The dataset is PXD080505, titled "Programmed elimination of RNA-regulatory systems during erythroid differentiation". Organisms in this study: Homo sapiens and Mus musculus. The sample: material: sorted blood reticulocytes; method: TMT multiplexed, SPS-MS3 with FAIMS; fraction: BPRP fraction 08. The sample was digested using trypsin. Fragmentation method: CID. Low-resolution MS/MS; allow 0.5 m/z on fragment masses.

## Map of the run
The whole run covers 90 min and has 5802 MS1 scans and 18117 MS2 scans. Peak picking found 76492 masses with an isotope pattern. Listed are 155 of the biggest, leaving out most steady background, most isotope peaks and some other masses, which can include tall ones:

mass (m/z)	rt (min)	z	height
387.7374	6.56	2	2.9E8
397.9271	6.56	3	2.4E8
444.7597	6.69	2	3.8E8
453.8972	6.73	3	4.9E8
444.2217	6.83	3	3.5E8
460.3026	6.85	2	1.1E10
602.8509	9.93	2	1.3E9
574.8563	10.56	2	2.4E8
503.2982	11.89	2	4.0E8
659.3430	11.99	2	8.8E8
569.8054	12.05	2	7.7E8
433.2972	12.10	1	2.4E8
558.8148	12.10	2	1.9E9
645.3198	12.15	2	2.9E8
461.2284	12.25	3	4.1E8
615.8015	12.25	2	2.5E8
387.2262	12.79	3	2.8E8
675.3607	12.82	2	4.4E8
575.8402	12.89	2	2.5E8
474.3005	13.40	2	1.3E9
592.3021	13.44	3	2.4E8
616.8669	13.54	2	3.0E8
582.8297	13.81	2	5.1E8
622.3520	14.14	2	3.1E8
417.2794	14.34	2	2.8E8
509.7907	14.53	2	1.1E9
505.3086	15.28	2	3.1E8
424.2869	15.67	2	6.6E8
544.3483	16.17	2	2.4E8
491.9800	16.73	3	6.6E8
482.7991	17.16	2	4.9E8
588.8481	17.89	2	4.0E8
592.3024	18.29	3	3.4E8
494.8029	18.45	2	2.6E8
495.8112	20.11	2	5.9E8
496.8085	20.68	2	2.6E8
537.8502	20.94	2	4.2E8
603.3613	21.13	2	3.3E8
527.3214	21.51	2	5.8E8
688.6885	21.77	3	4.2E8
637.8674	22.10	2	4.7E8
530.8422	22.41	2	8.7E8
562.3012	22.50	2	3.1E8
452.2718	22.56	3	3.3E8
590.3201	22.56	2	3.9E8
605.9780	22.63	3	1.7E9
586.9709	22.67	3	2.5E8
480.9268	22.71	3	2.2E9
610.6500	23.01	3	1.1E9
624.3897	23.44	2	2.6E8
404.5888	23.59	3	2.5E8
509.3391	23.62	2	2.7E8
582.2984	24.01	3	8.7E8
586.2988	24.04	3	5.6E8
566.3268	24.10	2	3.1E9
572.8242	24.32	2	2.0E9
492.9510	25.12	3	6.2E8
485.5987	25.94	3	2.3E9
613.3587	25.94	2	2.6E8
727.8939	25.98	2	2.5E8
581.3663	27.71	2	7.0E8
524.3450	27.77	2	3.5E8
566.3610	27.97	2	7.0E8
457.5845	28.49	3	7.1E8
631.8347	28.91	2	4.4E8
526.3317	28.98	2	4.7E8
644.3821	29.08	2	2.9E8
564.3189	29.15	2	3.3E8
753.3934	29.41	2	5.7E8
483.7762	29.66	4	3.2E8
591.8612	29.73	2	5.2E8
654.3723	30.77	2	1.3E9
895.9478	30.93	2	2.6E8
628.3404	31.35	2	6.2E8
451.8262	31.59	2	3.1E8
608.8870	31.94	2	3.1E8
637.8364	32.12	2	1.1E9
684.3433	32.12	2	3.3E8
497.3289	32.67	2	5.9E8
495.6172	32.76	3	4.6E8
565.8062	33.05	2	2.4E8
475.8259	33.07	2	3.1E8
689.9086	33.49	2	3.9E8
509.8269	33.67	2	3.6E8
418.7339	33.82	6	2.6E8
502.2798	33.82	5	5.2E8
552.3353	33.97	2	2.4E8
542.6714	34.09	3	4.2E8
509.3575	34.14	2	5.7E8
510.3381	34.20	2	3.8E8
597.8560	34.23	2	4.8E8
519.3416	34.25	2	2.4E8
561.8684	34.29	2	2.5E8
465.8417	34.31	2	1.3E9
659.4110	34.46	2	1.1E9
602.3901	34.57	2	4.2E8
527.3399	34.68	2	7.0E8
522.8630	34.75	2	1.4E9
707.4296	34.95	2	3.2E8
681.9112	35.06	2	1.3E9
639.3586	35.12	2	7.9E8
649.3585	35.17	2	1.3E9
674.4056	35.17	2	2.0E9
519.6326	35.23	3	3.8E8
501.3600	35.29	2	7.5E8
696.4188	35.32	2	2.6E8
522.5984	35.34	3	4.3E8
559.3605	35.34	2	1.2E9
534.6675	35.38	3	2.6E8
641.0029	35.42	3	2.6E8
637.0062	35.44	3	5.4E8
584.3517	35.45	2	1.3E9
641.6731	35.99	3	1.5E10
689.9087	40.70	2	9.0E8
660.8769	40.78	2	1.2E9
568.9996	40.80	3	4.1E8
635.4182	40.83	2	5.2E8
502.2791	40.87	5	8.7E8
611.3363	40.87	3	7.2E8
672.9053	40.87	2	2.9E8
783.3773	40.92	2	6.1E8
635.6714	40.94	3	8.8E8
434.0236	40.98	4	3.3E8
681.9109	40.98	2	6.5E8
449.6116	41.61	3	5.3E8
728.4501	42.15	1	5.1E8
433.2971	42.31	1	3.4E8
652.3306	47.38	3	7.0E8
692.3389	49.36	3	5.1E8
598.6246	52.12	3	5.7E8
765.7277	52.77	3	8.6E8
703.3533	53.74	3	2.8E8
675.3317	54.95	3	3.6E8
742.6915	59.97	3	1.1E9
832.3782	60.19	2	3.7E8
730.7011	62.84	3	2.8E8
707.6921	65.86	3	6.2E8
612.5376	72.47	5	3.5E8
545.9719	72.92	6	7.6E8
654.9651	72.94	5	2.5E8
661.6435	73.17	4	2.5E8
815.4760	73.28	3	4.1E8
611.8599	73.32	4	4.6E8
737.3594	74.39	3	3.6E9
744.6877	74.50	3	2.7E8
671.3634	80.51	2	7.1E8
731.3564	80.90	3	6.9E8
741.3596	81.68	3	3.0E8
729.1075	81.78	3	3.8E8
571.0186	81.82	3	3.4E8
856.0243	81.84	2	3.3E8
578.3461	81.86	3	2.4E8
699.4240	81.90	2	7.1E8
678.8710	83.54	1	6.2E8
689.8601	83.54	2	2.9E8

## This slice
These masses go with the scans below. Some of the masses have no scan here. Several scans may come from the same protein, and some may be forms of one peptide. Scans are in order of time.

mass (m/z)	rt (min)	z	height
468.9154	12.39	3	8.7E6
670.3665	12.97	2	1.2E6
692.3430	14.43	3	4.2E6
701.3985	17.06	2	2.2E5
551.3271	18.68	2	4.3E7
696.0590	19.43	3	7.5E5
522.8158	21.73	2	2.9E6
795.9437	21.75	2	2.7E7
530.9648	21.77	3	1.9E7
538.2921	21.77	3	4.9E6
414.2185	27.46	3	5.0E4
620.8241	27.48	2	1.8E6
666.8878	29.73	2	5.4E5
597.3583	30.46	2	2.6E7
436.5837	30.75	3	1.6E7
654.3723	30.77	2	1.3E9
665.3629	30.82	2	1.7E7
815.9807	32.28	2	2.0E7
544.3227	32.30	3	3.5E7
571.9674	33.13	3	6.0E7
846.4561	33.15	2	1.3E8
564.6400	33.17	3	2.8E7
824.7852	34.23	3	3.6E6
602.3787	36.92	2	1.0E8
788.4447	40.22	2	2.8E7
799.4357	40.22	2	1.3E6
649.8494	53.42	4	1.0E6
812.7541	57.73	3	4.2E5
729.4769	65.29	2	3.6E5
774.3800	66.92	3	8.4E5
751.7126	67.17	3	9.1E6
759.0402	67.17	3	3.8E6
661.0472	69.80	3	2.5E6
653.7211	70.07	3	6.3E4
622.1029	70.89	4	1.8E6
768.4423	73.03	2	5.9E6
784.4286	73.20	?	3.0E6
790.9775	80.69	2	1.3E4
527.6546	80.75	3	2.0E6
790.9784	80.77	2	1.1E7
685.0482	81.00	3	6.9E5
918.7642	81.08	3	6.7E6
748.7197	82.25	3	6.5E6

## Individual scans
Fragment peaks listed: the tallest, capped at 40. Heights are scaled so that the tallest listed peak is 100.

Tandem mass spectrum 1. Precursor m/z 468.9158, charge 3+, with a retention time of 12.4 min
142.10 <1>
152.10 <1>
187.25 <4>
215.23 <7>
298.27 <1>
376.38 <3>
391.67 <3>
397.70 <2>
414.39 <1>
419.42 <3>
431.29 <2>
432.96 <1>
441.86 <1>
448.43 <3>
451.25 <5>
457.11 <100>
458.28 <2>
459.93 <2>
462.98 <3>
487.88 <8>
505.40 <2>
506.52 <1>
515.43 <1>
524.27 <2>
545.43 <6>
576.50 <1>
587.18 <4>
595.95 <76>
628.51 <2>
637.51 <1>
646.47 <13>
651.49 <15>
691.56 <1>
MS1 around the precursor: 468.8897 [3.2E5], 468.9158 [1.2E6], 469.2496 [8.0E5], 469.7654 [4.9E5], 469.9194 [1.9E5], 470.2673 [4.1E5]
Ion assignments: 187.25: a2 | 215.23: b2 | 376.38: y1 | 431.29: b4 | 487.88: y6^2 | 505.40: y2 | 506.52: y2+i | 545.43: y7^2 | 595.95: y8^2 | 646.47: y9^2
Rank 1: LTTDFHNAEK(+229.16) (0.99)
Source protein: Transferrin receptor protein 1 (Tfrc, Q62351)

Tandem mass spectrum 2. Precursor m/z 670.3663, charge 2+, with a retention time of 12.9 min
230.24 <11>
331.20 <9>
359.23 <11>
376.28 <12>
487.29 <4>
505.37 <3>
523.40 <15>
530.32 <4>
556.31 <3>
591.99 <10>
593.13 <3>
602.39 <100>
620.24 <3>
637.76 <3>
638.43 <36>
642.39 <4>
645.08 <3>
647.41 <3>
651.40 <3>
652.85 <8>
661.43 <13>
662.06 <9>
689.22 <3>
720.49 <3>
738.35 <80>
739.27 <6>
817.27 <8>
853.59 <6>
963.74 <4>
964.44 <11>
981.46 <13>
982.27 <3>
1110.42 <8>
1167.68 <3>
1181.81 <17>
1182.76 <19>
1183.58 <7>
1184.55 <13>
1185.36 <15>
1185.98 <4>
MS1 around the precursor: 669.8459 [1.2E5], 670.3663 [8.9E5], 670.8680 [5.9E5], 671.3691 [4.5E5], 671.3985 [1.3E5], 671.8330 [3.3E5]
Ion assignments: 331.20: a1 | 359.23: b1 | 376.28: y1 | 487.29: b2 | 505.37: y2-H2O | 523.40: y2 | 602.39: b3 | 651.40: y3 | 661.43: precursor-H2O^2 | 689.22: b4 | 720.49: y4-H2O | 738.35: y4 | 739.27: y4+i | 817.27: b5 | 853.59: y5 | 964.44: b6 | 981.46: y6 | 982.27: y6+i
Rank 1: (+229.16)-EQDSQFK(+229.16) (0.99)
Source protein: ATPase family gene 2 protein homolog A (Afg2a, Q3UMC0)

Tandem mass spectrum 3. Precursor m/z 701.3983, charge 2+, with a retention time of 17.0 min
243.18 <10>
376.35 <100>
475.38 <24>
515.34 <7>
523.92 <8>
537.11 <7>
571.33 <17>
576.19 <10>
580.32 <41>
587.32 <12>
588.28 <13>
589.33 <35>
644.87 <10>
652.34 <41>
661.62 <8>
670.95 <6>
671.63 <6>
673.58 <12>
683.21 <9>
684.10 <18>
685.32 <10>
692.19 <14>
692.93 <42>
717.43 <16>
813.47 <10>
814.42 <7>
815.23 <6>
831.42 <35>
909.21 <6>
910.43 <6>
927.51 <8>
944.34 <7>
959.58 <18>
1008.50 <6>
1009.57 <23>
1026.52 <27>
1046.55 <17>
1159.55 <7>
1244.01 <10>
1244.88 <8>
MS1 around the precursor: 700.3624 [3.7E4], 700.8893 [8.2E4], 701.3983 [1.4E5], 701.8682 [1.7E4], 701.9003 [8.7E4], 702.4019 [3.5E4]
Ion assignments: 243.18: b2 | 376.35: y1 | 475.38: y2 | 523.92: y7^2 | 571.33: b5 | 580.32: y8^2 | 589.33: y3 | 644.87: y9^2 | 692.19: precursor-H2O^2 | 717.43: y4 | 813.47: b7 | 831.42: y5 | 910.43: b8-NH3 | 927.51: b8 | 959.58: y6 | 1008.50: b9-H2O | 1009.57: b9-NH3 | 1026.52: b9 | 1046.55: y7 | 1159.55: y8
Rank 1: LELSQNQNVK(+229.16) (0.99)
Source protein: Transferrin receptor protein 1 (Tfrc, Q62351)

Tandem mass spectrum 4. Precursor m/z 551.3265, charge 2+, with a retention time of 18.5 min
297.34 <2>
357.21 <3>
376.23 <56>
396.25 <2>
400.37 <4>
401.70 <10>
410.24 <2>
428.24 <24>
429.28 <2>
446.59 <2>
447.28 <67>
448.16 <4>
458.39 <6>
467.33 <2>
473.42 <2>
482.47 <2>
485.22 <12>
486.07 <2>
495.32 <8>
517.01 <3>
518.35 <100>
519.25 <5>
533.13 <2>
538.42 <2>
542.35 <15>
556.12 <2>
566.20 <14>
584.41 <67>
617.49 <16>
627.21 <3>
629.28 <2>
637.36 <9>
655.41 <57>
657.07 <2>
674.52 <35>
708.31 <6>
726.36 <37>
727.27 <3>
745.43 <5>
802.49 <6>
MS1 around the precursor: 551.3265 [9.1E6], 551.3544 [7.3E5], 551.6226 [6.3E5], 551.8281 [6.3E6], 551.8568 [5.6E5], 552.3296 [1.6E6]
Ion assignments: 357.21: b4 | 376.23: y1 | 401.70: y7^2 | 410.24: b5-H2O | 428.24: b5 | 447.28: y2 | 448.16: y2+i | 458.39: y8^2 | 485.22: b6 | 486.07: b6+i | 518.35: y3 | 519.25: y3+i | 542.35: precursor-H2O^2 | 566.20: b7-H2O | 584.41: b7 | 617.49: y4 | 637.36: b8-H2O | 655.41: b8 | 674.52: y5 | 708.31: b9-H2O | 726.36: b9 | 727.27: b9+i | 745.43: y6 | 802.49: y7
Rank 1: DALGAGVAAK(+229.16) (0.99)
Source protein: Transferrin receptor protein 1 (Tfrc, Q62351)

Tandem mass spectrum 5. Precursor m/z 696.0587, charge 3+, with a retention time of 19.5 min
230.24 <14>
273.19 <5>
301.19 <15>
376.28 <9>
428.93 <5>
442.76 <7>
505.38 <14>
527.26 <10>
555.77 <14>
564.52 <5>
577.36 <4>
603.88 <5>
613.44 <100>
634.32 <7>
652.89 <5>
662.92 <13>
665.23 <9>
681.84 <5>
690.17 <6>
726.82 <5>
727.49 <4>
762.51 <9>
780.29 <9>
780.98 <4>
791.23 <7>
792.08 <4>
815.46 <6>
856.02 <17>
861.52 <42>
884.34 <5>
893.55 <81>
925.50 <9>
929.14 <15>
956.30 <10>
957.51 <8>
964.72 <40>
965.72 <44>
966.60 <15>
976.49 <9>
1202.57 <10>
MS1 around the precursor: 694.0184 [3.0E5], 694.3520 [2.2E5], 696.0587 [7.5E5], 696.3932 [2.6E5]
Ion assignments: 273.19: a1 | 301.19: b1 | 376.28: y1 | 442.76: b4^2 | 505.38: y2 | 527.26: b3 | 555.77: b6^2 | 613.44: b7^2 | 634.32: y3 | 662.92: b8^2 | 690.17: precursor-H2O^3 | 726.82: b9^2 | 762.51: y4 | 780.29: y9^2 | 856.02: b11^2 | 861.52: y5 | 893.55: y11^2 | 976.49: y6 | 1202.57: y8
Rank 1: (+229.16)-APEK(+229.16)PEDVQEEK(+229.16) (0.99)
Source protein: Calmegin (Clgn, P52194)

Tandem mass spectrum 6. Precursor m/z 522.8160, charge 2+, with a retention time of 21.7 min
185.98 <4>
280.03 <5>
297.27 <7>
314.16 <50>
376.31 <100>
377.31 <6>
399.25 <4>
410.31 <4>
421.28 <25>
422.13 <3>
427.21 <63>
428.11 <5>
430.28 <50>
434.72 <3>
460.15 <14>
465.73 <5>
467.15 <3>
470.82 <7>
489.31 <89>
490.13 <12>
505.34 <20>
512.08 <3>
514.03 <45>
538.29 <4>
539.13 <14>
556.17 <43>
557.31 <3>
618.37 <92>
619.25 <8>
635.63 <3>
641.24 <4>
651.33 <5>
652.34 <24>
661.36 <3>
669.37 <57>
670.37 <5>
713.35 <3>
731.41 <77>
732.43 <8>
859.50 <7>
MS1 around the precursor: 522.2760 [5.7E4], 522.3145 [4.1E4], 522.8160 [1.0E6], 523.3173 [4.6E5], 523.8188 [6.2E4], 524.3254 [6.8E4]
Ion assignments: 185.98: b2 | 314.16: b3 | 376.31: y1 | 377.31: y1+i | 399.25: a4 | 410.31: b4-NH3 | 421.28: y5-H2O^2 | 427.21: b4 | 428.11: b4+i | 430.28: y5^2 | 465.73: y6^2 | 489.31: y2 | 490.13: y2+i | 514.03: precursor-H2O^2 | 538.29: b5-H2O | 539.13: b5-NH3 | 556.17: b5 | 557.31: b5+i | 618.37: y3 | 619.25: y3+i | 651.33: b6-H2O | 652.34: b6-NH3 | 669.37: b6 | 670.37: b6+i | 713.35: y4-H2O | 731.41: y4 | 732.43: y4+i | 859.50: y5
Rank 1: NAQLELK(+229.16) (0.99)
Source protein: DnaJ homolog subfamily C member 7 (Dnajc7, Q9QYI3)

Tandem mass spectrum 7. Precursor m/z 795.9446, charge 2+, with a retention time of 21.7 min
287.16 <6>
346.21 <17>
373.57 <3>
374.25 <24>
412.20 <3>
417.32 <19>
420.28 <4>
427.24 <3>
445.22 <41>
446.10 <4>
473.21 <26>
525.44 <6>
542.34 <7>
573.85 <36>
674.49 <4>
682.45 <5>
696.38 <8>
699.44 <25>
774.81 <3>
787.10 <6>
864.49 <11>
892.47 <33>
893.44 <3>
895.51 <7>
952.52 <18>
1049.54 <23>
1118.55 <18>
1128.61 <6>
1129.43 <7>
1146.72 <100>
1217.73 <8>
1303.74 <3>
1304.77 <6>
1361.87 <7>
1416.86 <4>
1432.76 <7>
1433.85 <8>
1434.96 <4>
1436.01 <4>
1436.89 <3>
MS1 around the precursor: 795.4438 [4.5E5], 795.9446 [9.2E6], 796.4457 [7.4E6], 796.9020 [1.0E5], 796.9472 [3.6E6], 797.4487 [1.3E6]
Ion assignments: 287.16: b1 | 346.21: a2 | 374.25: b2 | 417.32: a3 | 427.24: b3-H2O | 445.22: b3 | 446.10: b3+i | 473.21: y4 | 542.34: b4 | 573.85: y11^2 | 682.45: y6-NH3 | 696.38: b6 | 699.44: y6 | 787.10: precursor-H2O^2 | 864.49: a8 | 892.47: b8 | 893.44: b8+i | 895.51: y8 | 952.52: y9 | 1049.54: y10 | 1118.55: b10 | 1128.61: y11-H2O | 1146.72: y11 | 1217.73: y12 | 1303.74: b12 | 1304.77: y13 | 1416.86: b13
Rank 1: (+229.16)-GSAPPGPVPEGQIR (0.99)
Source protein: Glutathione S-transferase omega-1 (Gsto1, O09131)

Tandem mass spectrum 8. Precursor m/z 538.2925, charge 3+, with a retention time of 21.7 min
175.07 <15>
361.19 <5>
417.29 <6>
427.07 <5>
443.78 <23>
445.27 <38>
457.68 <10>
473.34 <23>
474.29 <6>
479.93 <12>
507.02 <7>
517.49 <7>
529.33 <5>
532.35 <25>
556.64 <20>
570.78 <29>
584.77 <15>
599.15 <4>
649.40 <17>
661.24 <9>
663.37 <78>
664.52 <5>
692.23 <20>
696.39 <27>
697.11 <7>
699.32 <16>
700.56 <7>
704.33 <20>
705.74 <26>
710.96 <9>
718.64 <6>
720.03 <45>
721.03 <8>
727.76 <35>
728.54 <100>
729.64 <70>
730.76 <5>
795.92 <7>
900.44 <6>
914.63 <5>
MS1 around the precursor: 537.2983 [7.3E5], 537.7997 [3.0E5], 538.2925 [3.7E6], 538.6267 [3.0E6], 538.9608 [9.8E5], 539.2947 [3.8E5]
Ion assignments: 175.07: y1 | 361.19: y6^2 | 417.29: a3 | 445.27: b3 | 473.34: y4 | 474.29: y4+i | 532.35: precursor-H2O^3 | 570.78: b10^2 | 584.77: y11^2 | 663.37: b12^2 | 696.39: b6 | 704.33: y6-NH3 | 710.96: b13-H2O^2 | 720.03: b13^2 | 900.44: y8-NH3
Rank 1: (+229.16)-GSAPPGPVPEGQIR and a sodium ion in place of a proton (+21.982 Da), position not fixed by the fragments (0.40)
Source protein: Glutathione S-transferase omega-1 (Gsto1, O09131), if the peptide is right

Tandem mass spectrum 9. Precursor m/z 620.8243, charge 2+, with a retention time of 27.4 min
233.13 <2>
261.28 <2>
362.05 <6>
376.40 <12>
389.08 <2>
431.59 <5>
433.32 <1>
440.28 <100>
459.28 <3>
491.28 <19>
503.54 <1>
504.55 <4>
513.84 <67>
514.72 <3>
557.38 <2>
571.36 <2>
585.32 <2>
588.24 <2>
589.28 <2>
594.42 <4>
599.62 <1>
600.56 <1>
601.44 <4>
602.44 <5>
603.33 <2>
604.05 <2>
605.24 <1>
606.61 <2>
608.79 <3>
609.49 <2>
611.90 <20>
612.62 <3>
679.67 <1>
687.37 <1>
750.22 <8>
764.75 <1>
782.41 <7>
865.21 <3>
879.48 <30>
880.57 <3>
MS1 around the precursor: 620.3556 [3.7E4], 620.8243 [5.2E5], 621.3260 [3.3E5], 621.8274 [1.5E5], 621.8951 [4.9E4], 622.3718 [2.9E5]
Ion assignments: 362.05: b3 | 376.40: y1 | 440.28: y5^2 | 459.28: b4 | 491.28: y2 | 513.84: y6^2 | 594.42: a5 | 601.44: y3-H2O | 602.44: y3-NH3 | 603.33: y3-NH3+i | 611.90: precursor-H2O^2 | 750.22: b6 | 782.41: y4 | 865.21: b7 | 879.48: y5 | 880.57: y5+i
Rank 1: VDFPYQDK(+229.16) (0.99)
Source protein: Putative glutathione-specific gamma-glutamylcyclotransferase 2 (Chac2, Q9CQG1)

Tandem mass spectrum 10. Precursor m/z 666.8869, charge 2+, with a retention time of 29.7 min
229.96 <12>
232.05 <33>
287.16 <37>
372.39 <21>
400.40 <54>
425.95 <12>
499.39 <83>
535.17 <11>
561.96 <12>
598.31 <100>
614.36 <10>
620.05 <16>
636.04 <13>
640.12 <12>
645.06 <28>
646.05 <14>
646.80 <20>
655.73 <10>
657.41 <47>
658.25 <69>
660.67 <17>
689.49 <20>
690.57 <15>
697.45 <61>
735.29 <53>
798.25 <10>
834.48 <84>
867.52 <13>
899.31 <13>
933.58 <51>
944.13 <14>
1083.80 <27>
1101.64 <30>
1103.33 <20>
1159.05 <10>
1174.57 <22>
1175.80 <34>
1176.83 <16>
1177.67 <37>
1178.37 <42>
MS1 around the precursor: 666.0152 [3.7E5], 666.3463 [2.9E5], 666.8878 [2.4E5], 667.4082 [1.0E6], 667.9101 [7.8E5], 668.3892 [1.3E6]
Ion assignments: 232.05: y2 | 287.16: b1 | 372.39: a2 | 400.40: b2 | 499.39: b3 | 535.17: y5 | 598.31: b4 | 636.04: y6 | 658.25: precursor-H2O^2 | 697.45: b5 | 735.29: y7 | 834.48: y8 | 867.52: b7-H2O | 933.58: y9 | 1101.64: b9
Rank 1: (+229.16)-GLVVVTSSEGR (0.99)
Source protein: E3 ubiquitin-protein ligase HECTD1 (Hectd1, Q69ZR2)

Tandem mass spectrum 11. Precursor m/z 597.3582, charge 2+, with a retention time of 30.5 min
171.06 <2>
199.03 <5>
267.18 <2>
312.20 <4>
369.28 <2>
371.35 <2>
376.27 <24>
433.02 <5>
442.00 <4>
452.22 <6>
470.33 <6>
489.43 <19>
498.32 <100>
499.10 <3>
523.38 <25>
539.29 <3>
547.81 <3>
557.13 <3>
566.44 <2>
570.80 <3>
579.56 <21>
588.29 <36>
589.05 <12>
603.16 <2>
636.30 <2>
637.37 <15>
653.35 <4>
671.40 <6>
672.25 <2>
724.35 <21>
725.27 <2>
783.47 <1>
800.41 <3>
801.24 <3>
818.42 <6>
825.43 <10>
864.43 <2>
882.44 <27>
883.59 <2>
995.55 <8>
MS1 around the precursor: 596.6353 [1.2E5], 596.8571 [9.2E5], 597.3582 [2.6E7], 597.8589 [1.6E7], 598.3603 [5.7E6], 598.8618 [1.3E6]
Ion assignments: 199.03: b2 | 312.20: b3 | 369.28: b4 | 376.27: y1 | 442.00: y6^2 | 452.22: b5-H2O | 470.33: b5 | 489.43: y7-H2O^2 | 498.32: y7^2 | 523.38: y2 | 539.29: b6-H2O | 547.81: y8^2 | 588.29: precursor-H2O^2 | 637.37: y3 | 653.35: b7-H2O | 671.40: b7 | 672.25: b7+i | 724.35: y4 | 725.27: y4+i | 800.41: b8-H2O | 818.42: b8 | 825.43: y5 | 864.43: y6-H2O | 882.44: y6 | 883.59: y6+i | 995.55: y7
Rank 1: VVLGTSNFK(+229.16) (0.99)
Source protein: Transferrin receptor protein 1 (Tfrc, Q62351)

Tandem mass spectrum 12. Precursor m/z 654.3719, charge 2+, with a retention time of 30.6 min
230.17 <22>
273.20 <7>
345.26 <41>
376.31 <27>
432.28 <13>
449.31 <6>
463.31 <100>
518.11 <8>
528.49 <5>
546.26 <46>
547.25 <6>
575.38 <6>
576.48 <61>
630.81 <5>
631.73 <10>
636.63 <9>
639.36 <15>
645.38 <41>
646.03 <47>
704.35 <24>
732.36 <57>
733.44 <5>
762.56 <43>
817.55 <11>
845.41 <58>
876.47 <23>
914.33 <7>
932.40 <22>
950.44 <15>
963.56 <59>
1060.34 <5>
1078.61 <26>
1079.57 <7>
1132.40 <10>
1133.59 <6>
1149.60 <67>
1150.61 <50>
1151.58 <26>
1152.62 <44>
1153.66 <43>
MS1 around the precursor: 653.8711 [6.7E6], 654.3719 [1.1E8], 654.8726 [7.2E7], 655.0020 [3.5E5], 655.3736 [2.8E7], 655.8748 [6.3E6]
Ion assignments: 345.26: b1 | 376.31: y1 | 432.28: b2 | 463.31: y2 | 546.26: b3 | 547.25: b3+i | 576.48: y3 | 645.38: precursor-H2O^2 | 704.35: a4 | 732.36: b4 | 733.44: b4+i | 762.56: y4 | 817.55: a5 | 845.41: b5 | 876.47: y5 | 914.33: b6-H2O | 932.40: b6 | 963.56: y6
Rank 1: (+229.16)-DSNWISK(+229.16) (0.99)
Source protein: Transferrin receptor protein 1 (Tfrc, Q62351)

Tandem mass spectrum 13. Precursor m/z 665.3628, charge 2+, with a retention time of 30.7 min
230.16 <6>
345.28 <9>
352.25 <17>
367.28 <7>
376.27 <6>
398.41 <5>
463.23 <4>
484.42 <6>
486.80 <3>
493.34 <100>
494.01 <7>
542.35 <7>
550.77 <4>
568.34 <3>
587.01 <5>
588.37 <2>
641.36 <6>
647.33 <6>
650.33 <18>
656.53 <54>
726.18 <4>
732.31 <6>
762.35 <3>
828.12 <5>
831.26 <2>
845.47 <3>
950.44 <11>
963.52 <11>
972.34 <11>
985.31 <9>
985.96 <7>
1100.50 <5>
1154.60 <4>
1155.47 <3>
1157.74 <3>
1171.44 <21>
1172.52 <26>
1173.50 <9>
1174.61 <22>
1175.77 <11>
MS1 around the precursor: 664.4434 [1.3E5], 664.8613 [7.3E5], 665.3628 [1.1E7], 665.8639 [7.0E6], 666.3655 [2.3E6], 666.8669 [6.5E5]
Ion assignments: 367.28: b1 | 376.27: y1 | 463.23: y2 | 568.34: b3 | 656.53: precursor-H2O^2 | 762.35: y4 | 963.52: y6
Rank 1: (+229.16)-DSNWISK(+229.16) plus a sodium ion in place of a proton (+21.982 Da), site not determined (0.45)
Source protein: Transferrin receptor protein 1 (Tfrc, Q62351), if the peptide is right

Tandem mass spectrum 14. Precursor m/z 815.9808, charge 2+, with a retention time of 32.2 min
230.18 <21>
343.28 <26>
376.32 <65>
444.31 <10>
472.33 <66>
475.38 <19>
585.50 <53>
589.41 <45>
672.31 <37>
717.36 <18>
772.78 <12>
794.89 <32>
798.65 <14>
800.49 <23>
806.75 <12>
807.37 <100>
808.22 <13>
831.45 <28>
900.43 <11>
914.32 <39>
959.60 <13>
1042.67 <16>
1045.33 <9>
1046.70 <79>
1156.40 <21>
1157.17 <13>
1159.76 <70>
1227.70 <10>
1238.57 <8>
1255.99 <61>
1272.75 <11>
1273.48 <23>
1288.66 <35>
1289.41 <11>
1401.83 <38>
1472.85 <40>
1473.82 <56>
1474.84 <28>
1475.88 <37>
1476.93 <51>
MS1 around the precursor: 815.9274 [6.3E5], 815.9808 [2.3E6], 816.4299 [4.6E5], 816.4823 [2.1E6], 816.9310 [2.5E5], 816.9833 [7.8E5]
Relative to scan 3, the neutral mass is about 229.17 Da heavier. The peaks in common include that scan's y1, y2, y3, y4, y5, y6, y7 and y8. Moved by the same mass: that scan's b2 to 472.33, b5 to 800.49, b7 to 1042.67, b8 to 1156.40.
Ion assignments: 343.28: b1 | 376.32: y1 | 444.31: a2 | 472.33: b2 | 475.38: y2 | 585.50: b3 | 589.41: y3 | 672.31: b4 | 717.36: y4 | 800.49: b5 | 807.37: precursor-H2O^2 | 831.45: y5 | 914.32: b6 | 959.60: y6 | 1042.67: b7 | 1046.70: y7 | 1156.40: b8 | 1159.76: y8 | 1227.70: a9 | 1238.57: b9-NH3 | 1288.66: y9
Rank 1: (+229.16)-LELSQNQNVK(+229.16) (0.99)
Source protein: Transferrin receptor protein 1 (Tfrc, Q62351)

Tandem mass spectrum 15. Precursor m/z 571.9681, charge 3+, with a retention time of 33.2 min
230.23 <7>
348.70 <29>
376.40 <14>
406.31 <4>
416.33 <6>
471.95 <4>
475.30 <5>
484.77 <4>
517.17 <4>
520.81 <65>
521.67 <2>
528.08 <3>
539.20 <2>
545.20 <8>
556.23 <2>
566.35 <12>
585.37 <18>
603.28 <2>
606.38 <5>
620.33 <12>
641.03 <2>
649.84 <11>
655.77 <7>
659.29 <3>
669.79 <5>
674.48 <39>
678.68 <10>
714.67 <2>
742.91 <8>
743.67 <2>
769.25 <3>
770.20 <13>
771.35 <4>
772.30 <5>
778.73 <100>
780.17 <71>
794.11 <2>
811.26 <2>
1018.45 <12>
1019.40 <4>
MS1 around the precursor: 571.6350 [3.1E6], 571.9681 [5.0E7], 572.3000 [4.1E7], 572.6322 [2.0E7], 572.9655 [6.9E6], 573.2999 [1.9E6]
Ion assignments: 376.40: y1 | 406.31: y5^2 | 416.33: b2 | 471.95: y6^2 | 475.30: y2 | 517.17: a3 | 520.81: b7^2 | 545.20: b3 | 566.35: precursor-H2O^3 | 585.37: y8^2 or y3-H2O | 603.28: y3 | 620.33: b9^2 | 649.84: y9^2 | 659.29: b4 | 669.79: b10^2 | 674.48: y4 | 714.67: y10^2 | 772.30: b5 | 811.26: y5
Rank 1: (+229.16)-GEENLMDAQVK(+229.16) with a sodium ion in place of a proton (+21.982 Da); the site is not settled (0.90)
Source protein: T-complex protein 1 subunit theta (Cct8, P42932)

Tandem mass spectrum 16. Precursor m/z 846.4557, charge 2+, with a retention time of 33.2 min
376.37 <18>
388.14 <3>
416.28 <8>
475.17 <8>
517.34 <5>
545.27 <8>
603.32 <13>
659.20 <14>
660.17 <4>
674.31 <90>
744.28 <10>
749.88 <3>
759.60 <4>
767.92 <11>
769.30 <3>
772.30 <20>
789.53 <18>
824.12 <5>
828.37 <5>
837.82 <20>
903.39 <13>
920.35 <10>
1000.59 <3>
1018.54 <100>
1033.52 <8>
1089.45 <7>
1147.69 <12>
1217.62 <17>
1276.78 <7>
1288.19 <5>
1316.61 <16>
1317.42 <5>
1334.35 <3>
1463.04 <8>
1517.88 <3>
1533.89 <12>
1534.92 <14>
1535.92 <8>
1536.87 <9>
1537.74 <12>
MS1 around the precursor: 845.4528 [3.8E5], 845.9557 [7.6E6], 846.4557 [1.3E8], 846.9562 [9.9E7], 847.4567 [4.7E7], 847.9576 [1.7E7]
Against scan 15, the neutral mass is about 21.99 Da lighter. The peaks in common include scan 15's b2, b3, b4, b5, y1, y2, y3 and y4. Shifted by that mass: scan 15's y5 to 789.53.
Ion assignments: 376.37: y1 | 388.14: a2 | 416.28: b2 | 475.17: y2 | 545.27: b3 | 603.32: y3 | 659.20: b4 | 660.17: b4+i | 674.31: y4 | 744.28: a5 | 772.30: b5 | 789.53: y5 | 903.39: b6 | 920.35: y6 | 1000.59: b7-H2O | 1018.54: b7 | 1033.52: y7 | 1089.45: b8 | 1147.69: y8 | 1217.62: b9 | 1276.78: y9 | 1316.61: b10 | 1317.42: b10+i
Rank 1: (+229.16)-GEENLMDAQVK(+229.16) (0.99)
Source protein: T-complex protein 1 subunit theta (Cct8, P42932)

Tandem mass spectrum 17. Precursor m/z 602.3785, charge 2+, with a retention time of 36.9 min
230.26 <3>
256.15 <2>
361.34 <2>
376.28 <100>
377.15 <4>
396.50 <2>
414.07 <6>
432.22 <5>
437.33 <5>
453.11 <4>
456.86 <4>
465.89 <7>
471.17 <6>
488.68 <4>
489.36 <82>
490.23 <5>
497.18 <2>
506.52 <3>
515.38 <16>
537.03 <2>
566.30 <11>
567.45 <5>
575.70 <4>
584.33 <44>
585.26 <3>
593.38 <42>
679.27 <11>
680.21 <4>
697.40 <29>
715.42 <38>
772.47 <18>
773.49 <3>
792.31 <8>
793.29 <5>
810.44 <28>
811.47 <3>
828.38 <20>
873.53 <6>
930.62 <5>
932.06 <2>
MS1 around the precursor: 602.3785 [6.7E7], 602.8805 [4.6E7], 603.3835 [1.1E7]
Ion assignments: 256.15: b3-H2O | 376.28: y1 | 377.15: y1+i | 432.22: b5 | 437.33: y6^2 | 465.89: y7^2 | 471.17: b6-H2O | 489.36: y2 | 490.23: y2+i | 515.38: y8^2 | 584.33: b7-H2O | 585.26: b7-H2O+i | 593.38: precursor-H2O^2 | 697.40: b8-H2O | 715.42: b8 | 772.47: y5 | 773.49: y5+i | 810.44: b9-H2O | 811.47: b9-H2O+i | 828.38: b9 | 873.53: y6 | 930.62: y7
Rank 1: SSVGTGLLLK(+229.16) (0.99)
Source protein: Transferrin receptor protein 1 (Tfrc, Q62351)

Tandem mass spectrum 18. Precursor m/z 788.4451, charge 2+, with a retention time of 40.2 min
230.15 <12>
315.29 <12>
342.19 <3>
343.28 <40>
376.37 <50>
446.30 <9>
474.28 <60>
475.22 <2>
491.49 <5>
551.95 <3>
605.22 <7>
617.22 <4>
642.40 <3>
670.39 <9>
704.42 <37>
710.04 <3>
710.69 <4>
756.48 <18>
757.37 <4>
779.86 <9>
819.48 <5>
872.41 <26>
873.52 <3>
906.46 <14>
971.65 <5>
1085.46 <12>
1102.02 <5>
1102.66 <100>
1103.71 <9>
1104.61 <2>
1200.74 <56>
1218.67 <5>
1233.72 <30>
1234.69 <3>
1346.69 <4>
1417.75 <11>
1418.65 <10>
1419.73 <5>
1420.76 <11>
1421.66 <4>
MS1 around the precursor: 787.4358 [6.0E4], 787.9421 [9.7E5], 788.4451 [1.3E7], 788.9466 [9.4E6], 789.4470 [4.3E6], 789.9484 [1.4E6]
Ion assignments: 315.29: a1 | 343.28: b1 | 376.37: y1 | 446.30: a2 | 474.28: b2 | 475.22: b2+i | 491.49: y2 | 551.95: y8^2 | 605.22: y3 | 617.22: y9^2 | 642.40: a4 | 670.39: b4 | 704.42: y4 | 819.48: y5 | 872.41: b6 | 873.52: b6+i | 906.46: y6 | 971.65: b7 | 1085.46: b8 or y8-NH3 | 1102.66: y8 | 1103.71: y8+i | 1200.74: b9 | 1233.72: y9 | 1234.69: y9+i
Rank 1: (+229.16)-LMPVSDVNDK(+229.16) (0.99)
Source protein: Amidophosphoribosyltransferase (Ppat, Q8CIH9)

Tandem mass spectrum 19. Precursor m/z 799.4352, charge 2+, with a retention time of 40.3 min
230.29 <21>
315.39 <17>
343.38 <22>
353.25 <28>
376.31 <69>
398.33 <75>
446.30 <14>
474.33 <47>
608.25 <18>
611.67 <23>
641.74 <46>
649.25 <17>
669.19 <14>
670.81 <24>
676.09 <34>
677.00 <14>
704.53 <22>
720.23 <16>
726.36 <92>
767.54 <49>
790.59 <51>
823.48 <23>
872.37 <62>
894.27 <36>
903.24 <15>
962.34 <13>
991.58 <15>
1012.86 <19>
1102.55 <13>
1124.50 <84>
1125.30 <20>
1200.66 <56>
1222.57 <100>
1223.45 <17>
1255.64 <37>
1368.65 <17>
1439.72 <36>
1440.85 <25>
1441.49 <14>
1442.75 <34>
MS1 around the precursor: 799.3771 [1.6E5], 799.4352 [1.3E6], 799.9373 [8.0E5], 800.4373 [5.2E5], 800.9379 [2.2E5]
Against scan 18, this peptide measures about 21.98 Da heavier. The peaks in common include scan 18's b1, b2, b6 and y1. Shifted by that mass: that scan's b9 to 1222.57, y4 to 726.36, y8 to 1124.50, y9 to 1255.64.
Ion assignments: 315.39: a1 | 343.38: b1 | 376.31: y1 | 446.30: a2 | 474.33: b2 | 726.36: y4 | 790.59: precursor-H2O^2 | 823.48: y5-H2O | 872.37: b6 | 1124.50: y8 | 1222.57: b9 | 1223.45: b9+i | 1255.64: y9
Rank 1: (+229.16)-LMPVSDVNDK(+229.16), carrying a sodium ion in place of a proton (+21.982 Da) at an undetermined site (0.90)
Source protein: Amidophosphoribosyltransferase (Ppat, Q8CIH9)

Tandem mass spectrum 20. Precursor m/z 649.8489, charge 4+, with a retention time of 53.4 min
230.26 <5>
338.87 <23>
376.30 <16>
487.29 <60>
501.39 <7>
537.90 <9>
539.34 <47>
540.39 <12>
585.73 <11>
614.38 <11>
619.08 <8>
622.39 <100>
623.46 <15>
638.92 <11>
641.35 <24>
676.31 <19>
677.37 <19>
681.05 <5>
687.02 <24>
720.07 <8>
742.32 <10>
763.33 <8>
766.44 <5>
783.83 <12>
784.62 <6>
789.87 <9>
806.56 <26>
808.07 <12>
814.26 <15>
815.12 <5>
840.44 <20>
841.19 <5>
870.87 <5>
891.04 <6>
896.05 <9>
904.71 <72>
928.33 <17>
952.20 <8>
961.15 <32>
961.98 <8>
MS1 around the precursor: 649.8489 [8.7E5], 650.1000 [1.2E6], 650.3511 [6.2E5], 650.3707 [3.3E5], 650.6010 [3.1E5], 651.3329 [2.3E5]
Ion assignments: 338.87: y3^2 | 376.30: y1 | 501.39: b3 | 539.34: y2 | 540.39: y2+i | 614.38: b4 | 619.08: y13^3 | 676.31: y3 | 720.07: b11^2 | 742.32: b5 | 763.33: y10^2 | 766.44: y17^3 | 783.83: b12^2 | 806.56: y11^2 | 840.44: b13^2 | 870.87: y12^2 | 904.71: b14^2 | 928.33: y13^2 | 952.20: b15-H2O^2 | 961.15: b15^2
Rank 1: (+229.16)-ASLLQNESTNEQLQIHYK(+229.16) plus a sodium ion in place of a proton (+21.982 Da), site not determined (0.90)
Source protein: COP9 signalosome complex subunit 4 (Cops4, O88544)

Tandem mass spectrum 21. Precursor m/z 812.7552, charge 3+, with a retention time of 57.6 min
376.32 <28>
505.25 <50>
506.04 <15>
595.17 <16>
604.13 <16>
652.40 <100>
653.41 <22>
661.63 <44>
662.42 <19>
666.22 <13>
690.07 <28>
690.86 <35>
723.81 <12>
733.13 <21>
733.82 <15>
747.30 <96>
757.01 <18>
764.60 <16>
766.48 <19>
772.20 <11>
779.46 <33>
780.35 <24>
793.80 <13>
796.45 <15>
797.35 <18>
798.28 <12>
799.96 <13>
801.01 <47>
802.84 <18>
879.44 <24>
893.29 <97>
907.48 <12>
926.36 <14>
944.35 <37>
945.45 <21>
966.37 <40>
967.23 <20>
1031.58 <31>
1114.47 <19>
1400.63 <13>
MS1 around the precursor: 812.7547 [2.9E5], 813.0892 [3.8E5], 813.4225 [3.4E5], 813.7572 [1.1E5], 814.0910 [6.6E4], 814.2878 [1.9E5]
Ion assignments: 376.32: y1 | 505.25: y2 | 595.17: b3 | 604.13: b9^2 | 652.40: y3 | 653.41: y3+i | 661.63: b10^2 | 666.22: b4 | 747.30: b12^2 | 779.46: b5 | 797.35: y4-H2O | 802.84: b13-NH3^2 or b13-H2O^2 | 879.44: a6 | 893.29: b14^2 | 907.48: b6 | 926.36: y5-H2O | 944.35: y5 | 945.45: y5+i | 966.37: b15^2 | 1114.47: y7 | 1400.63: y10
Rank 1: (+229.16)-HDIAIQENGN(+0.98)GLEYFEK(+229.16) (0.80) / (+229.16)-HDIAIQEN(+0.98)GNGLEYFEK(+229.16) (0.15)
Source protein: Amidophosphoribosyltransferase (Ppat, Q8CIH9)

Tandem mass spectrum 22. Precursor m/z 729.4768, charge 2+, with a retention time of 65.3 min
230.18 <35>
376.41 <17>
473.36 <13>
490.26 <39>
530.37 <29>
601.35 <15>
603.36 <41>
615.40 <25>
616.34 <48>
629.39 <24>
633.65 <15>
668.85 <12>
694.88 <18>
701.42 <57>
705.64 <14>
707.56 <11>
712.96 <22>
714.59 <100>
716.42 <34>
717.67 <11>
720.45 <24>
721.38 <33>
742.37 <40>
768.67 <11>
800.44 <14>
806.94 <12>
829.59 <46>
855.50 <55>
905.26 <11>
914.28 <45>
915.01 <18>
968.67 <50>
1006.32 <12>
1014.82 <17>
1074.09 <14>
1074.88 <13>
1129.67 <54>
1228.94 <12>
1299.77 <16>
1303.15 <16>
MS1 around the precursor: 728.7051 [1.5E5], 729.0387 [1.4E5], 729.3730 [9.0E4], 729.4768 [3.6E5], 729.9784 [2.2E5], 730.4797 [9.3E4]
Ion assignments: 376.41: y1 | 490.26: y2 | 530.37: b3 | 601.35: a4 | 603.36: y3 | 629.39: b4 | 716.42: y4 | 720.45: precursor-H2O^2 | 721.38: precursor-NH3^2 | 742.37: b5 | 829.59: y5 | 855.50: b6 | 968.67: b7 | 1129.67: y8
Rank 1: (+229.16)-VSNVLLINK(+229.16) (0.99)
Source protein: Guanine deaminase (Gda, Q9R111)

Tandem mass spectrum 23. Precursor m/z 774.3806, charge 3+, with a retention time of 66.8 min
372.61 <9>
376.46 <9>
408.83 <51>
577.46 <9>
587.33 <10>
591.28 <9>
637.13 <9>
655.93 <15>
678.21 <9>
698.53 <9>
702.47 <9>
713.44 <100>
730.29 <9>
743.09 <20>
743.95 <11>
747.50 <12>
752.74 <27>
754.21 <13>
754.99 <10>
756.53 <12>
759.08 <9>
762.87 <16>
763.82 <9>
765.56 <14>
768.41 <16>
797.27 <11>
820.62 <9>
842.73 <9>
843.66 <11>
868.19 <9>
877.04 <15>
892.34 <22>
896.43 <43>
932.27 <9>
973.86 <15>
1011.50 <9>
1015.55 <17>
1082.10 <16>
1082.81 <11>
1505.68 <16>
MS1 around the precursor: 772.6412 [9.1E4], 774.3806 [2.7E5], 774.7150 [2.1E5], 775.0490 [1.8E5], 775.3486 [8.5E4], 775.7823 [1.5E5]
Ion assignments: 408.83: b5^2 | 587.33: b3-NH3 | 591.28: b8^2 | 637.13: y5 | 655.93: b9^2 | 713.44: b10^2 | 768.41: y6 | 842.73: b12^2 | 892.34: b13^2 | 896.43: y7 | 973.86: b14^2 | 1011.50: y8 | 1015.55: b15-H2O^2 | 1505.68: y12
Rank 1: (+229.16)-FARPDSMFEDQMVYTVR (0.99)
Source protein: Amidophosphoribosyltransferase (Ppat, Q8CIH9)

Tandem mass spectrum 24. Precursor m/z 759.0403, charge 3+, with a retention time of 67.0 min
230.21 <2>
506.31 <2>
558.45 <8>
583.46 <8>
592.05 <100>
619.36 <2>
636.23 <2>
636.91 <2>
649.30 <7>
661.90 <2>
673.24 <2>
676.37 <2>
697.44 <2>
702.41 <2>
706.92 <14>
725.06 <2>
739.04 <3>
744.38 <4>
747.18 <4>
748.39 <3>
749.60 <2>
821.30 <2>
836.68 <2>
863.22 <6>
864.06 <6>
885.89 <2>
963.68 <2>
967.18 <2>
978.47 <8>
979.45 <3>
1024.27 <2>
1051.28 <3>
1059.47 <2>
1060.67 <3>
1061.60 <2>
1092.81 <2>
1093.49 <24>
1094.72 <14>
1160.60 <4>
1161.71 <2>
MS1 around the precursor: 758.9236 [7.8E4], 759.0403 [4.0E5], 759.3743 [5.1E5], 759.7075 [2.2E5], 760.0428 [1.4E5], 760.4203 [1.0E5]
Ion assignments: 506.31: b2 | 592.05: y10^2 | 649.30: y11^2 | 706.92: y12^2 | 967.18: y16^2 | 978.47: b6 | 979.45: b6+i | 1051.28: b16^2 | 1093.49: b7
Rank 1: (+229.16)-LYLEDDDPVQAEAYINR plus a sodium ion in place of a proton (+21.982 Da), site not determined (0.90)
Source protein: COP9 signalosome complex subunit 4 (Cops4, O88544)

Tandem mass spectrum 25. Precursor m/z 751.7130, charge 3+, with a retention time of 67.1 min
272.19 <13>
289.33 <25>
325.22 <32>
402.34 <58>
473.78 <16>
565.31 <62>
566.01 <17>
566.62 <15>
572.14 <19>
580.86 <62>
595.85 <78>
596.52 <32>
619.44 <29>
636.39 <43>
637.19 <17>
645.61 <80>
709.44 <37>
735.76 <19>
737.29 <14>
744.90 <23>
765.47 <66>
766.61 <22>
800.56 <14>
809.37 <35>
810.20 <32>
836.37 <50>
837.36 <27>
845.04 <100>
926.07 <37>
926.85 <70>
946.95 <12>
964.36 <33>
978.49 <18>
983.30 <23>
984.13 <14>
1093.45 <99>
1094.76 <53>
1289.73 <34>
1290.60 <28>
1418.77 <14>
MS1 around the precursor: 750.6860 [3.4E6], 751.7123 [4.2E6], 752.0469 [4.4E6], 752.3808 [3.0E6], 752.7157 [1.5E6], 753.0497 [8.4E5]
Relative to scan 24, the neutral mass is about 21.98 Da lighter. Shared peaks include scan 24's b6 and b7. Moved by the same mass, divided by the ion's charge: scan 24's y10^2 to 580.86.
Ion assignments: 272.19: y2-NH3 | 289.33: y2 | 402.34: y3 | 473.78: y8-H2O^2 | 565.31: y4 | 580.86: y10^2 | 595.85: b8^2 | 619.44: b3 | 636.39: y5 | 637.19: y5+i | 645.61: b9^2 | 709.44: b10^2 | 765.47: y6 | 766.61: y6+i | 800.56: b12-H2O^2 | 809.37: b12^2 | 836.37: y7 | 837.36: y7+i | 845.04: b13^2 | 926.85: b14^2 | 946.95: y16-H2O^2 | 964.36: y8 | 978.49: b6 | 983.30: b15^2 | 1093.45: b7 | 1289.73: b9 | 1290.60: b9+i
Rank 1: (+229.16)-LYLEDDDPVQAEAYINR (0.99)
Source protein: COP9 signalosome complex subunit 4 (Cops4, O88544)

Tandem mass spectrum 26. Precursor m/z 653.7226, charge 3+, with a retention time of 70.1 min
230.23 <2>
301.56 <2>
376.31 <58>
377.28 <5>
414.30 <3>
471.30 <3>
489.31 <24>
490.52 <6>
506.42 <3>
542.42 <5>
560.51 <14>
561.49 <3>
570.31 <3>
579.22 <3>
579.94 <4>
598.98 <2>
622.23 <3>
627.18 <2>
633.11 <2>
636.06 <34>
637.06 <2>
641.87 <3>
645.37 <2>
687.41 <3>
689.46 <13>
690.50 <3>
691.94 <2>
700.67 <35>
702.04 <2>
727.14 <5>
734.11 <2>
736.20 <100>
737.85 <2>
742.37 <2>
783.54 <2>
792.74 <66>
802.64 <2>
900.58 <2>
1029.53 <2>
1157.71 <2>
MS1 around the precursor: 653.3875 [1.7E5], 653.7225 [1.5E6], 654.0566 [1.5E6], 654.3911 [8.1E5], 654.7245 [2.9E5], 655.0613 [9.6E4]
Ion assignments: 376.31: y1 | 377.28: y1+i | 414.30: b2 | 471.30: y2-H2O | 489.31: y2 | 506.42: b8-H2O^2 | 560.51: y3 | 561.49: y3+i | 570.31: b9-H2O^2 | 636.06: b10^2 | 689.46: y4 | 690.50: y4+i | 700.67: b11^2 | 727.14: b12-H2O^2 | 736.20: b12^2 | 792.74: b13^2 | 900.58: b7 | 1029.53: b8 | 1157.71: b9
Rank 1: (+229.16)-AIQLSGTEQLEALK(+229.16) (0.99)
Source protein: COP9 signalosome complex subunit 4 (Cops4, O88544)

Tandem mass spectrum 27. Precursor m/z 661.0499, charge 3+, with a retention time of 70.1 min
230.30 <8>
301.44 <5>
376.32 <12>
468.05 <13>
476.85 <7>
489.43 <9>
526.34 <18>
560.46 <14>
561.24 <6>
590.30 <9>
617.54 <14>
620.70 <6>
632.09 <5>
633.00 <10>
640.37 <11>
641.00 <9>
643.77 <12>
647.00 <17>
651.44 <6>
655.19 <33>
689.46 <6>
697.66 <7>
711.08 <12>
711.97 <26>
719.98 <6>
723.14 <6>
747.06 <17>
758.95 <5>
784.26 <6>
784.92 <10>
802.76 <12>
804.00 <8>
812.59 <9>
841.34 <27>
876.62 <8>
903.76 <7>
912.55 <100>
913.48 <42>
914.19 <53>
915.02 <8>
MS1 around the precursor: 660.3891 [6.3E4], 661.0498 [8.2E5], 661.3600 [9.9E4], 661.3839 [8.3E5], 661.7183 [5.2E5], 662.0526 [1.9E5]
Against scan 26, this peptide measures about 21.98 Da heavier. The peaks in common include that scan's y1, y2, y3 and y4. Shifted by that mass, divided by the ion's charge: that scan's b10^2 to 647.00, b12^2 to 747.06.
Ion assignments: 376.32: y1 | 489.43: y2 | 526.34: b8^2 | 560.46: y3 | 590.30: b9^2 | 620.70: y9^2 | 647.00: b10^2 | 655.19: precursor-H2O^3 | 689.46: y4 | 747.06: b12^2 | 784.92: y12^2 | 841.34: y13^2
Rank 1: (+229.16)-AIQLSGTEQLEALK(+229.16) plus a sodium ion in place of a proton (+21.982 Da), site not determined (0.90)
Source protein: COP9 signalosome complex subunit 4 (Cops4, O88544)

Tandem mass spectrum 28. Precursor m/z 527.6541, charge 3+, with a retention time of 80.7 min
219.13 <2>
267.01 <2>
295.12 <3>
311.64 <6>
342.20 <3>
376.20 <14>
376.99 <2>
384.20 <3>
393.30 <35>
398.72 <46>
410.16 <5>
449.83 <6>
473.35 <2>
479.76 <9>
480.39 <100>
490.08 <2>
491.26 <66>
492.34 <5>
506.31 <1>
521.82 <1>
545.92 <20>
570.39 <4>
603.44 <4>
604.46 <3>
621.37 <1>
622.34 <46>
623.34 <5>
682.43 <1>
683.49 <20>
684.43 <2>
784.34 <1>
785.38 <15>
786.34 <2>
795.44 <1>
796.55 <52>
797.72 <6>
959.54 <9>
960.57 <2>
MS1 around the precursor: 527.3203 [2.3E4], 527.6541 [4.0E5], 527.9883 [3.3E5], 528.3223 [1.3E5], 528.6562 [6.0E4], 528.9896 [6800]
Ion assignments: 311.64: y3^2 | 342.20: b5^2 | 376.20: y1 | 393.30: y4^2 | 398.72: b6^2 | 449.83: y5^2 | 473.35: y2-H2O | 480.39: b7^2 | 491.26: y2 | 492.34: y2+i | 545.92: b8^2 | 570.39: b4 | 603.44: b9^2 | 622.34: y3 | 623.34: y3+i | 683.49: b5 | 684.43: b5+i | 785.38: y4 | 786.34: y4+i | 796.55: b6 | 797.72: b6+i | 959.54: b7 | 960.57: b7+i
Rank 1: (+229.16)-AIGVLIYMDK(+229.16) (0.99)
Source protein: Transferrin receptor protein 1 (Tfrc, Q62351)

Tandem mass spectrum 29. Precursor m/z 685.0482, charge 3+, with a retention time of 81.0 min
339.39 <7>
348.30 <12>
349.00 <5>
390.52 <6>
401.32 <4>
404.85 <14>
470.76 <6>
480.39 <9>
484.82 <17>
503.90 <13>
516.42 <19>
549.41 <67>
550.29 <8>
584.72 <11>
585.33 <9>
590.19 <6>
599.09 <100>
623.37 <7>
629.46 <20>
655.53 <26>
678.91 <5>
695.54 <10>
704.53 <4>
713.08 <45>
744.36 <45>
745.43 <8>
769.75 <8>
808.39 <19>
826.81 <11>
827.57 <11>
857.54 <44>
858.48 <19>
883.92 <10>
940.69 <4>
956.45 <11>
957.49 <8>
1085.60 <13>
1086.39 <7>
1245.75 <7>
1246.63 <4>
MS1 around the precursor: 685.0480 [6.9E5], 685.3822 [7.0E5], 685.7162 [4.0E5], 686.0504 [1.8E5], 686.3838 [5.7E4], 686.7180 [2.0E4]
Ion assignments: 348.30: b4^2 | 401.32: y3 | 404.85: b5^2 | 480.39: b2 | 484.82: b6^2 | 516.42: y4 | 549.41: b7^2 | 599.09: b8^2 | 623.37: y10^2 | 629.46: y5 | 655.53: b9^2 | 695.54: b4 | 713.08: b10^2 | 744.36: y6 | 745.43: y6+i | 769.75: b11^2 | 808.39: b5 | 826.81: b12^2 | 857.54: y7 | 858.48: y7+i | 883.92: b13^2 | 956.45: y8 | 957.49: y8+i | 1085.60: y9 | 1245.75: y10 | 1246.63: y10+i
Rank 1: (+229.16)-LHSQIC(+57.02)EVLDIDLIR (0.99)
Source protein: T-complex protein 11-like protein 2 (Tcp11l2, Q8K1H7)

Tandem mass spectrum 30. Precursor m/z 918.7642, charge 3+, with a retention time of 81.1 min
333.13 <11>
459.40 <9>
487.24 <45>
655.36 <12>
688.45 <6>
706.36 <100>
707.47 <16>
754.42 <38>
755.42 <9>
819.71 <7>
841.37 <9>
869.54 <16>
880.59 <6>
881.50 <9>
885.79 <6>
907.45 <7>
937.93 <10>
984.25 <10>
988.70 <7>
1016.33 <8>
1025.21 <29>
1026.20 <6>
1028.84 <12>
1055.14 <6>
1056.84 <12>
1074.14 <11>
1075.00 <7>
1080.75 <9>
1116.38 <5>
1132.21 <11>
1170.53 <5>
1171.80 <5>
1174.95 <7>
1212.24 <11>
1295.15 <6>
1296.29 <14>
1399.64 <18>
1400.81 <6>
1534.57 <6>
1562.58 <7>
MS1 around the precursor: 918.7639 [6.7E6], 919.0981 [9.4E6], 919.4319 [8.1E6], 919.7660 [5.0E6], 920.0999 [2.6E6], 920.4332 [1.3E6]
Ion assignments: 333.13: y3 | 459.40: a3 | 487.24: b3 | 655.36: b5 | 688.45: y6-H2O | 706.36: y6 | 707.47: y6+i | 754.42: b6 | 755.42: b6+i | 841.37: b7 or b13-H2O^2 | 869.54: y7 | 885.79: b14^2 | 984.25: y8 | 988.70: b8 | 1025.21: b16^2 | 1170.53: y10
Rank 1: (+229.16)-SGIPAVSFC(+57.02)FC(+57.02)EDADYPYLGTR (0.99)
Source protein: Transferrin receptor protein 1 (Tfrc, Q62351)

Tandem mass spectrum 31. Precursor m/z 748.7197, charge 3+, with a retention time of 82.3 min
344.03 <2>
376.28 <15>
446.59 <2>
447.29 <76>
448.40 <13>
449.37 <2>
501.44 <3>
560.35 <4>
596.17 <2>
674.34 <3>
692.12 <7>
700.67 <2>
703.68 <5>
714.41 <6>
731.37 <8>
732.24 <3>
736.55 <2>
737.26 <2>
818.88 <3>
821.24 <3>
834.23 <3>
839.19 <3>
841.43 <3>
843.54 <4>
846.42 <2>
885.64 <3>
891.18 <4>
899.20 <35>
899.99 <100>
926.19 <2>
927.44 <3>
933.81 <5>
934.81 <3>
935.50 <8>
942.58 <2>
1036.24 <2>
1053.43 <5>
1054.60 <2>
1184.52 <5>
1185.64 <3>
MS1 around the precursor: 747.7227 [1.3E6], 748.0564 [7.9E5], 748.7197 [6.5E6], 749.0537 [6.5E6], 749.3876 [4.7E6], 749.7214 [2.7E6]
Ion assignments: 376.28: y1 | 447.29: y2 | 448.40: y2+i | 560.35: y3 | 674.34: y4 | 700.67: b12^2 | 714.41: y5-NH3 | 731.37: y5 | 732.24: y5+i | 821.24: b7-H2O | 839.19: b7 | 899.20: b16^2 | 1053.43: b9 | 1054.60: b9+i | 1184.52: b10 | 1185.64: b10+i
Rank 1: FTLSC(+57.02)TETLMSELGNIAK(+229.16) (0.99)
Source protein: Guanine deaminase (Gda, Q9R111)

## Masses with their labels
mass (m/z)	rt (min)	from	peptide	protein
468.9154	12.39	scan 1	LTTDFHNAEK(+229.16)	Tfrc
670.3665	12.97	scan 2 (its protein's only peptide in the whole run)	(+229.16)-EQDSQFK(+229.16)	Afg2a (rests on one peptide)
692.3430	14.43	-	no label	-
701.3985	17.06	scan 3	LELSQNQNVK(+229.16)	Tfrc
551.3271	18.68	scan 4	DALGAGVAAK(+229.16)	Tfrc
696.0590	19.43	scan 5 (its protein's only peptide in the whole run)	(+229.16)-APEK(+229.16)PEDVQEEK(+229.16)	Clgn (rests on one peptide)
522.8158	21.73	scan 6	NAQLELK(+229.16)	Dnajc7
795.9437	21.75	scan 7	(+229.16)-GSAPPGPVPEGQIR	Gsto1
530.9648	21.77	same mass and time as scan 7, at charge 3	(+229.16)-GSAPPGPVPEGQIR	Gsto1
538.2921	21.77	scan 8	(+229.16)-GSAPPGPVPEGQIR, carrying a sodium ion in place of a proton (+21.982 Da) at an undetermined site (only a guess)	Gsto1, if the peptide is right
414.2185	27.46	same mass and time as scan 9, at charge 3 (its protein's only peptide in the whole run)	VDFPYQDK(+229.16)	Chac2 (rests on one peptide)
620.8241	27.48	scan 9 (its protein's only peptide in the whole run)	VDFPYQDK(+229.16)	Chac2 (rests on one peptide)
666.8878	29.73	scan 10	(+229.16)-GLVVVTSSEGR	Hectd1
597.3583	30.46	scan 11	VVLGTSNFK(+229.16)	Tfrc
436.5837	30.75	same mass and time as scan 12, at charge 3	(+229.16)-DSNWISK(+229.16)	Tfrc
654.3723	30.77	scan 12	(+229.16)-DSNWISK(+229.16)	Tfrc
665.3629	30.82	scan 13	(+229.16)-DSNWISK(+229.16) and a sodium ion in place of a proton (+21.982 Da), position not fixed by the fragments (only a guess)	Tfrc, if the peptide is right
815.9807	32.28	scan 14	(+229.16)-LELSQNQNVK(+229.16)	Tfrc
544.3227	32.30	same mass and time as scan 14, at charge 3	(+229.16)-LELSQNQNVK(+229.16)	Tfrc
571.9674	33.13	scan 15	(+229.16)-GEENLMDAQVK(+229.16), carrying a sodium ion in place of a proton (+21.982 Da) at an undetermined site	Cct8
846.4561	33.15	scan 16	(+229.16)-GEENLMDAQVK(+229.16)	Cct8
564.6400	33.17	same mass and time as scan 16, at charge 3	(+229.16)-GEENLMDAQVK(+229.16)	Cct8
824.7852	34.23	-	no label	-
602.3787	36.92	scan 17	SSVGTGLLLK(+229.16)	Tfrc
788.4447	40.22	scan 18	(+229.16)-LMPVSDVNDK(+229.16)	Ppat
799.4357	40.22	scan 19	(+229.16)-LMPVSDVNDK(+229.16), carrying a sodium ion in place of a proton (+21.982 Da) at an undetermined site	Ppat
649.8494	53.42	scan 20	(+229.16)-ASLLQNESTNEQLQIHYK(+229.16) + a sodium ion in place of a proton (+21.982 Da) (site open)	Cops4
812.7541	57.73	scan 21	(+229.16)-HDIAIQENGN(+0.98)GLEYFEK(+229.16) (site uncertain)	Ppat
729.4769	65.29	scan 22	(+229.16)-VSNVLLINK(+229.16)	Gda
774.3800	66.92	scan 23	(+229.16)-FARPDSMFEDQMVYTVR	Ppat
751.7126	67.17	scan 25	(+229.16)-LYLEDDDPVQAEAYINR	Cops4
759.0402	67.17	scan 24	(+229.16)-LYLEDDDPVQAEAYINR, carrying a sodium ion in place of a proton (+21.982 Da) at an undetermined site	Cops4
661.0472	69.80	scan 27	(+229.16)-AIQLSGTEQLEALK(+229.16) with a sodium ion in place of a proton (+21.982 Da); the site is not settled	Cops4
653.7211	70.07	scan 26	(+229.16)-AIQLSGTEQLEALK(+229.16)	Cops4
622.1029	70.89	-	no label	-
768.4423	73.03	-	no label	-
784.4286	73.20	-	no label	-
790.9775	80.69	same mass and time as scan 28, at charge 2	(+229.16)-AIGVLIYMDK(+229.16)	Tfrc
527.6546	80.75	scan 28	(+229.16)-AIGVLIYMDK(+229.16)	Tfrc
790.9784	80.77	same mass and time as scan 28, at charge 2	(+229.16)-AIGVLIYMDK(+229.16)	Tfrc
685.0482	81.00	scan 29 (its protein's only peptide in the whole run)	(+229.16)-LHSQIC(+57.02)EVLDIDLIR	Tcp11l2 (rests on one peptide)
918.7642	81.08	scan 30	(+229.16)-SGIPAVSFC(+57.02)FC(+57.02)EDADYPYLGTR	Tfrc
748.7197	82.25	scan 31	FTLSC(+57.02)TETLMSELGNIAK(+229.16)	Gda

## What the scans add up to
- Scans 1, 3, 4, 11, 12, 14, 17, 28 and 30: 8 peptides of Transferrin receptor protein 1 (Tfrc, Q62351). These scans cover residues 278-287, 367-376, 412-431, 490-498, 528-534, 551-572 and 659-668 of its 763 residues. Scan 13 may belong here too.
- Scans 18, 19, 21 and 23: 3 peptides of Amidophosphoribosyltransferase (Ppat, Q8CIH9). These scans cover residues 211-220, 287-303 and 483-499 of its 517 residues.
- Scans 20, 24, 25, 26 and 27: 3 peptides of COP9 signalosome complex subunit 4 (Cops4, O88544). These scans cover residues 33-46 and 154-188 of its 406 residues.
- Scans 22 and 31: 2 peptides of Guanine deaminase (Gda, Q9R111). These scans cover residues 214-231 and 349-357 of its 454 residues.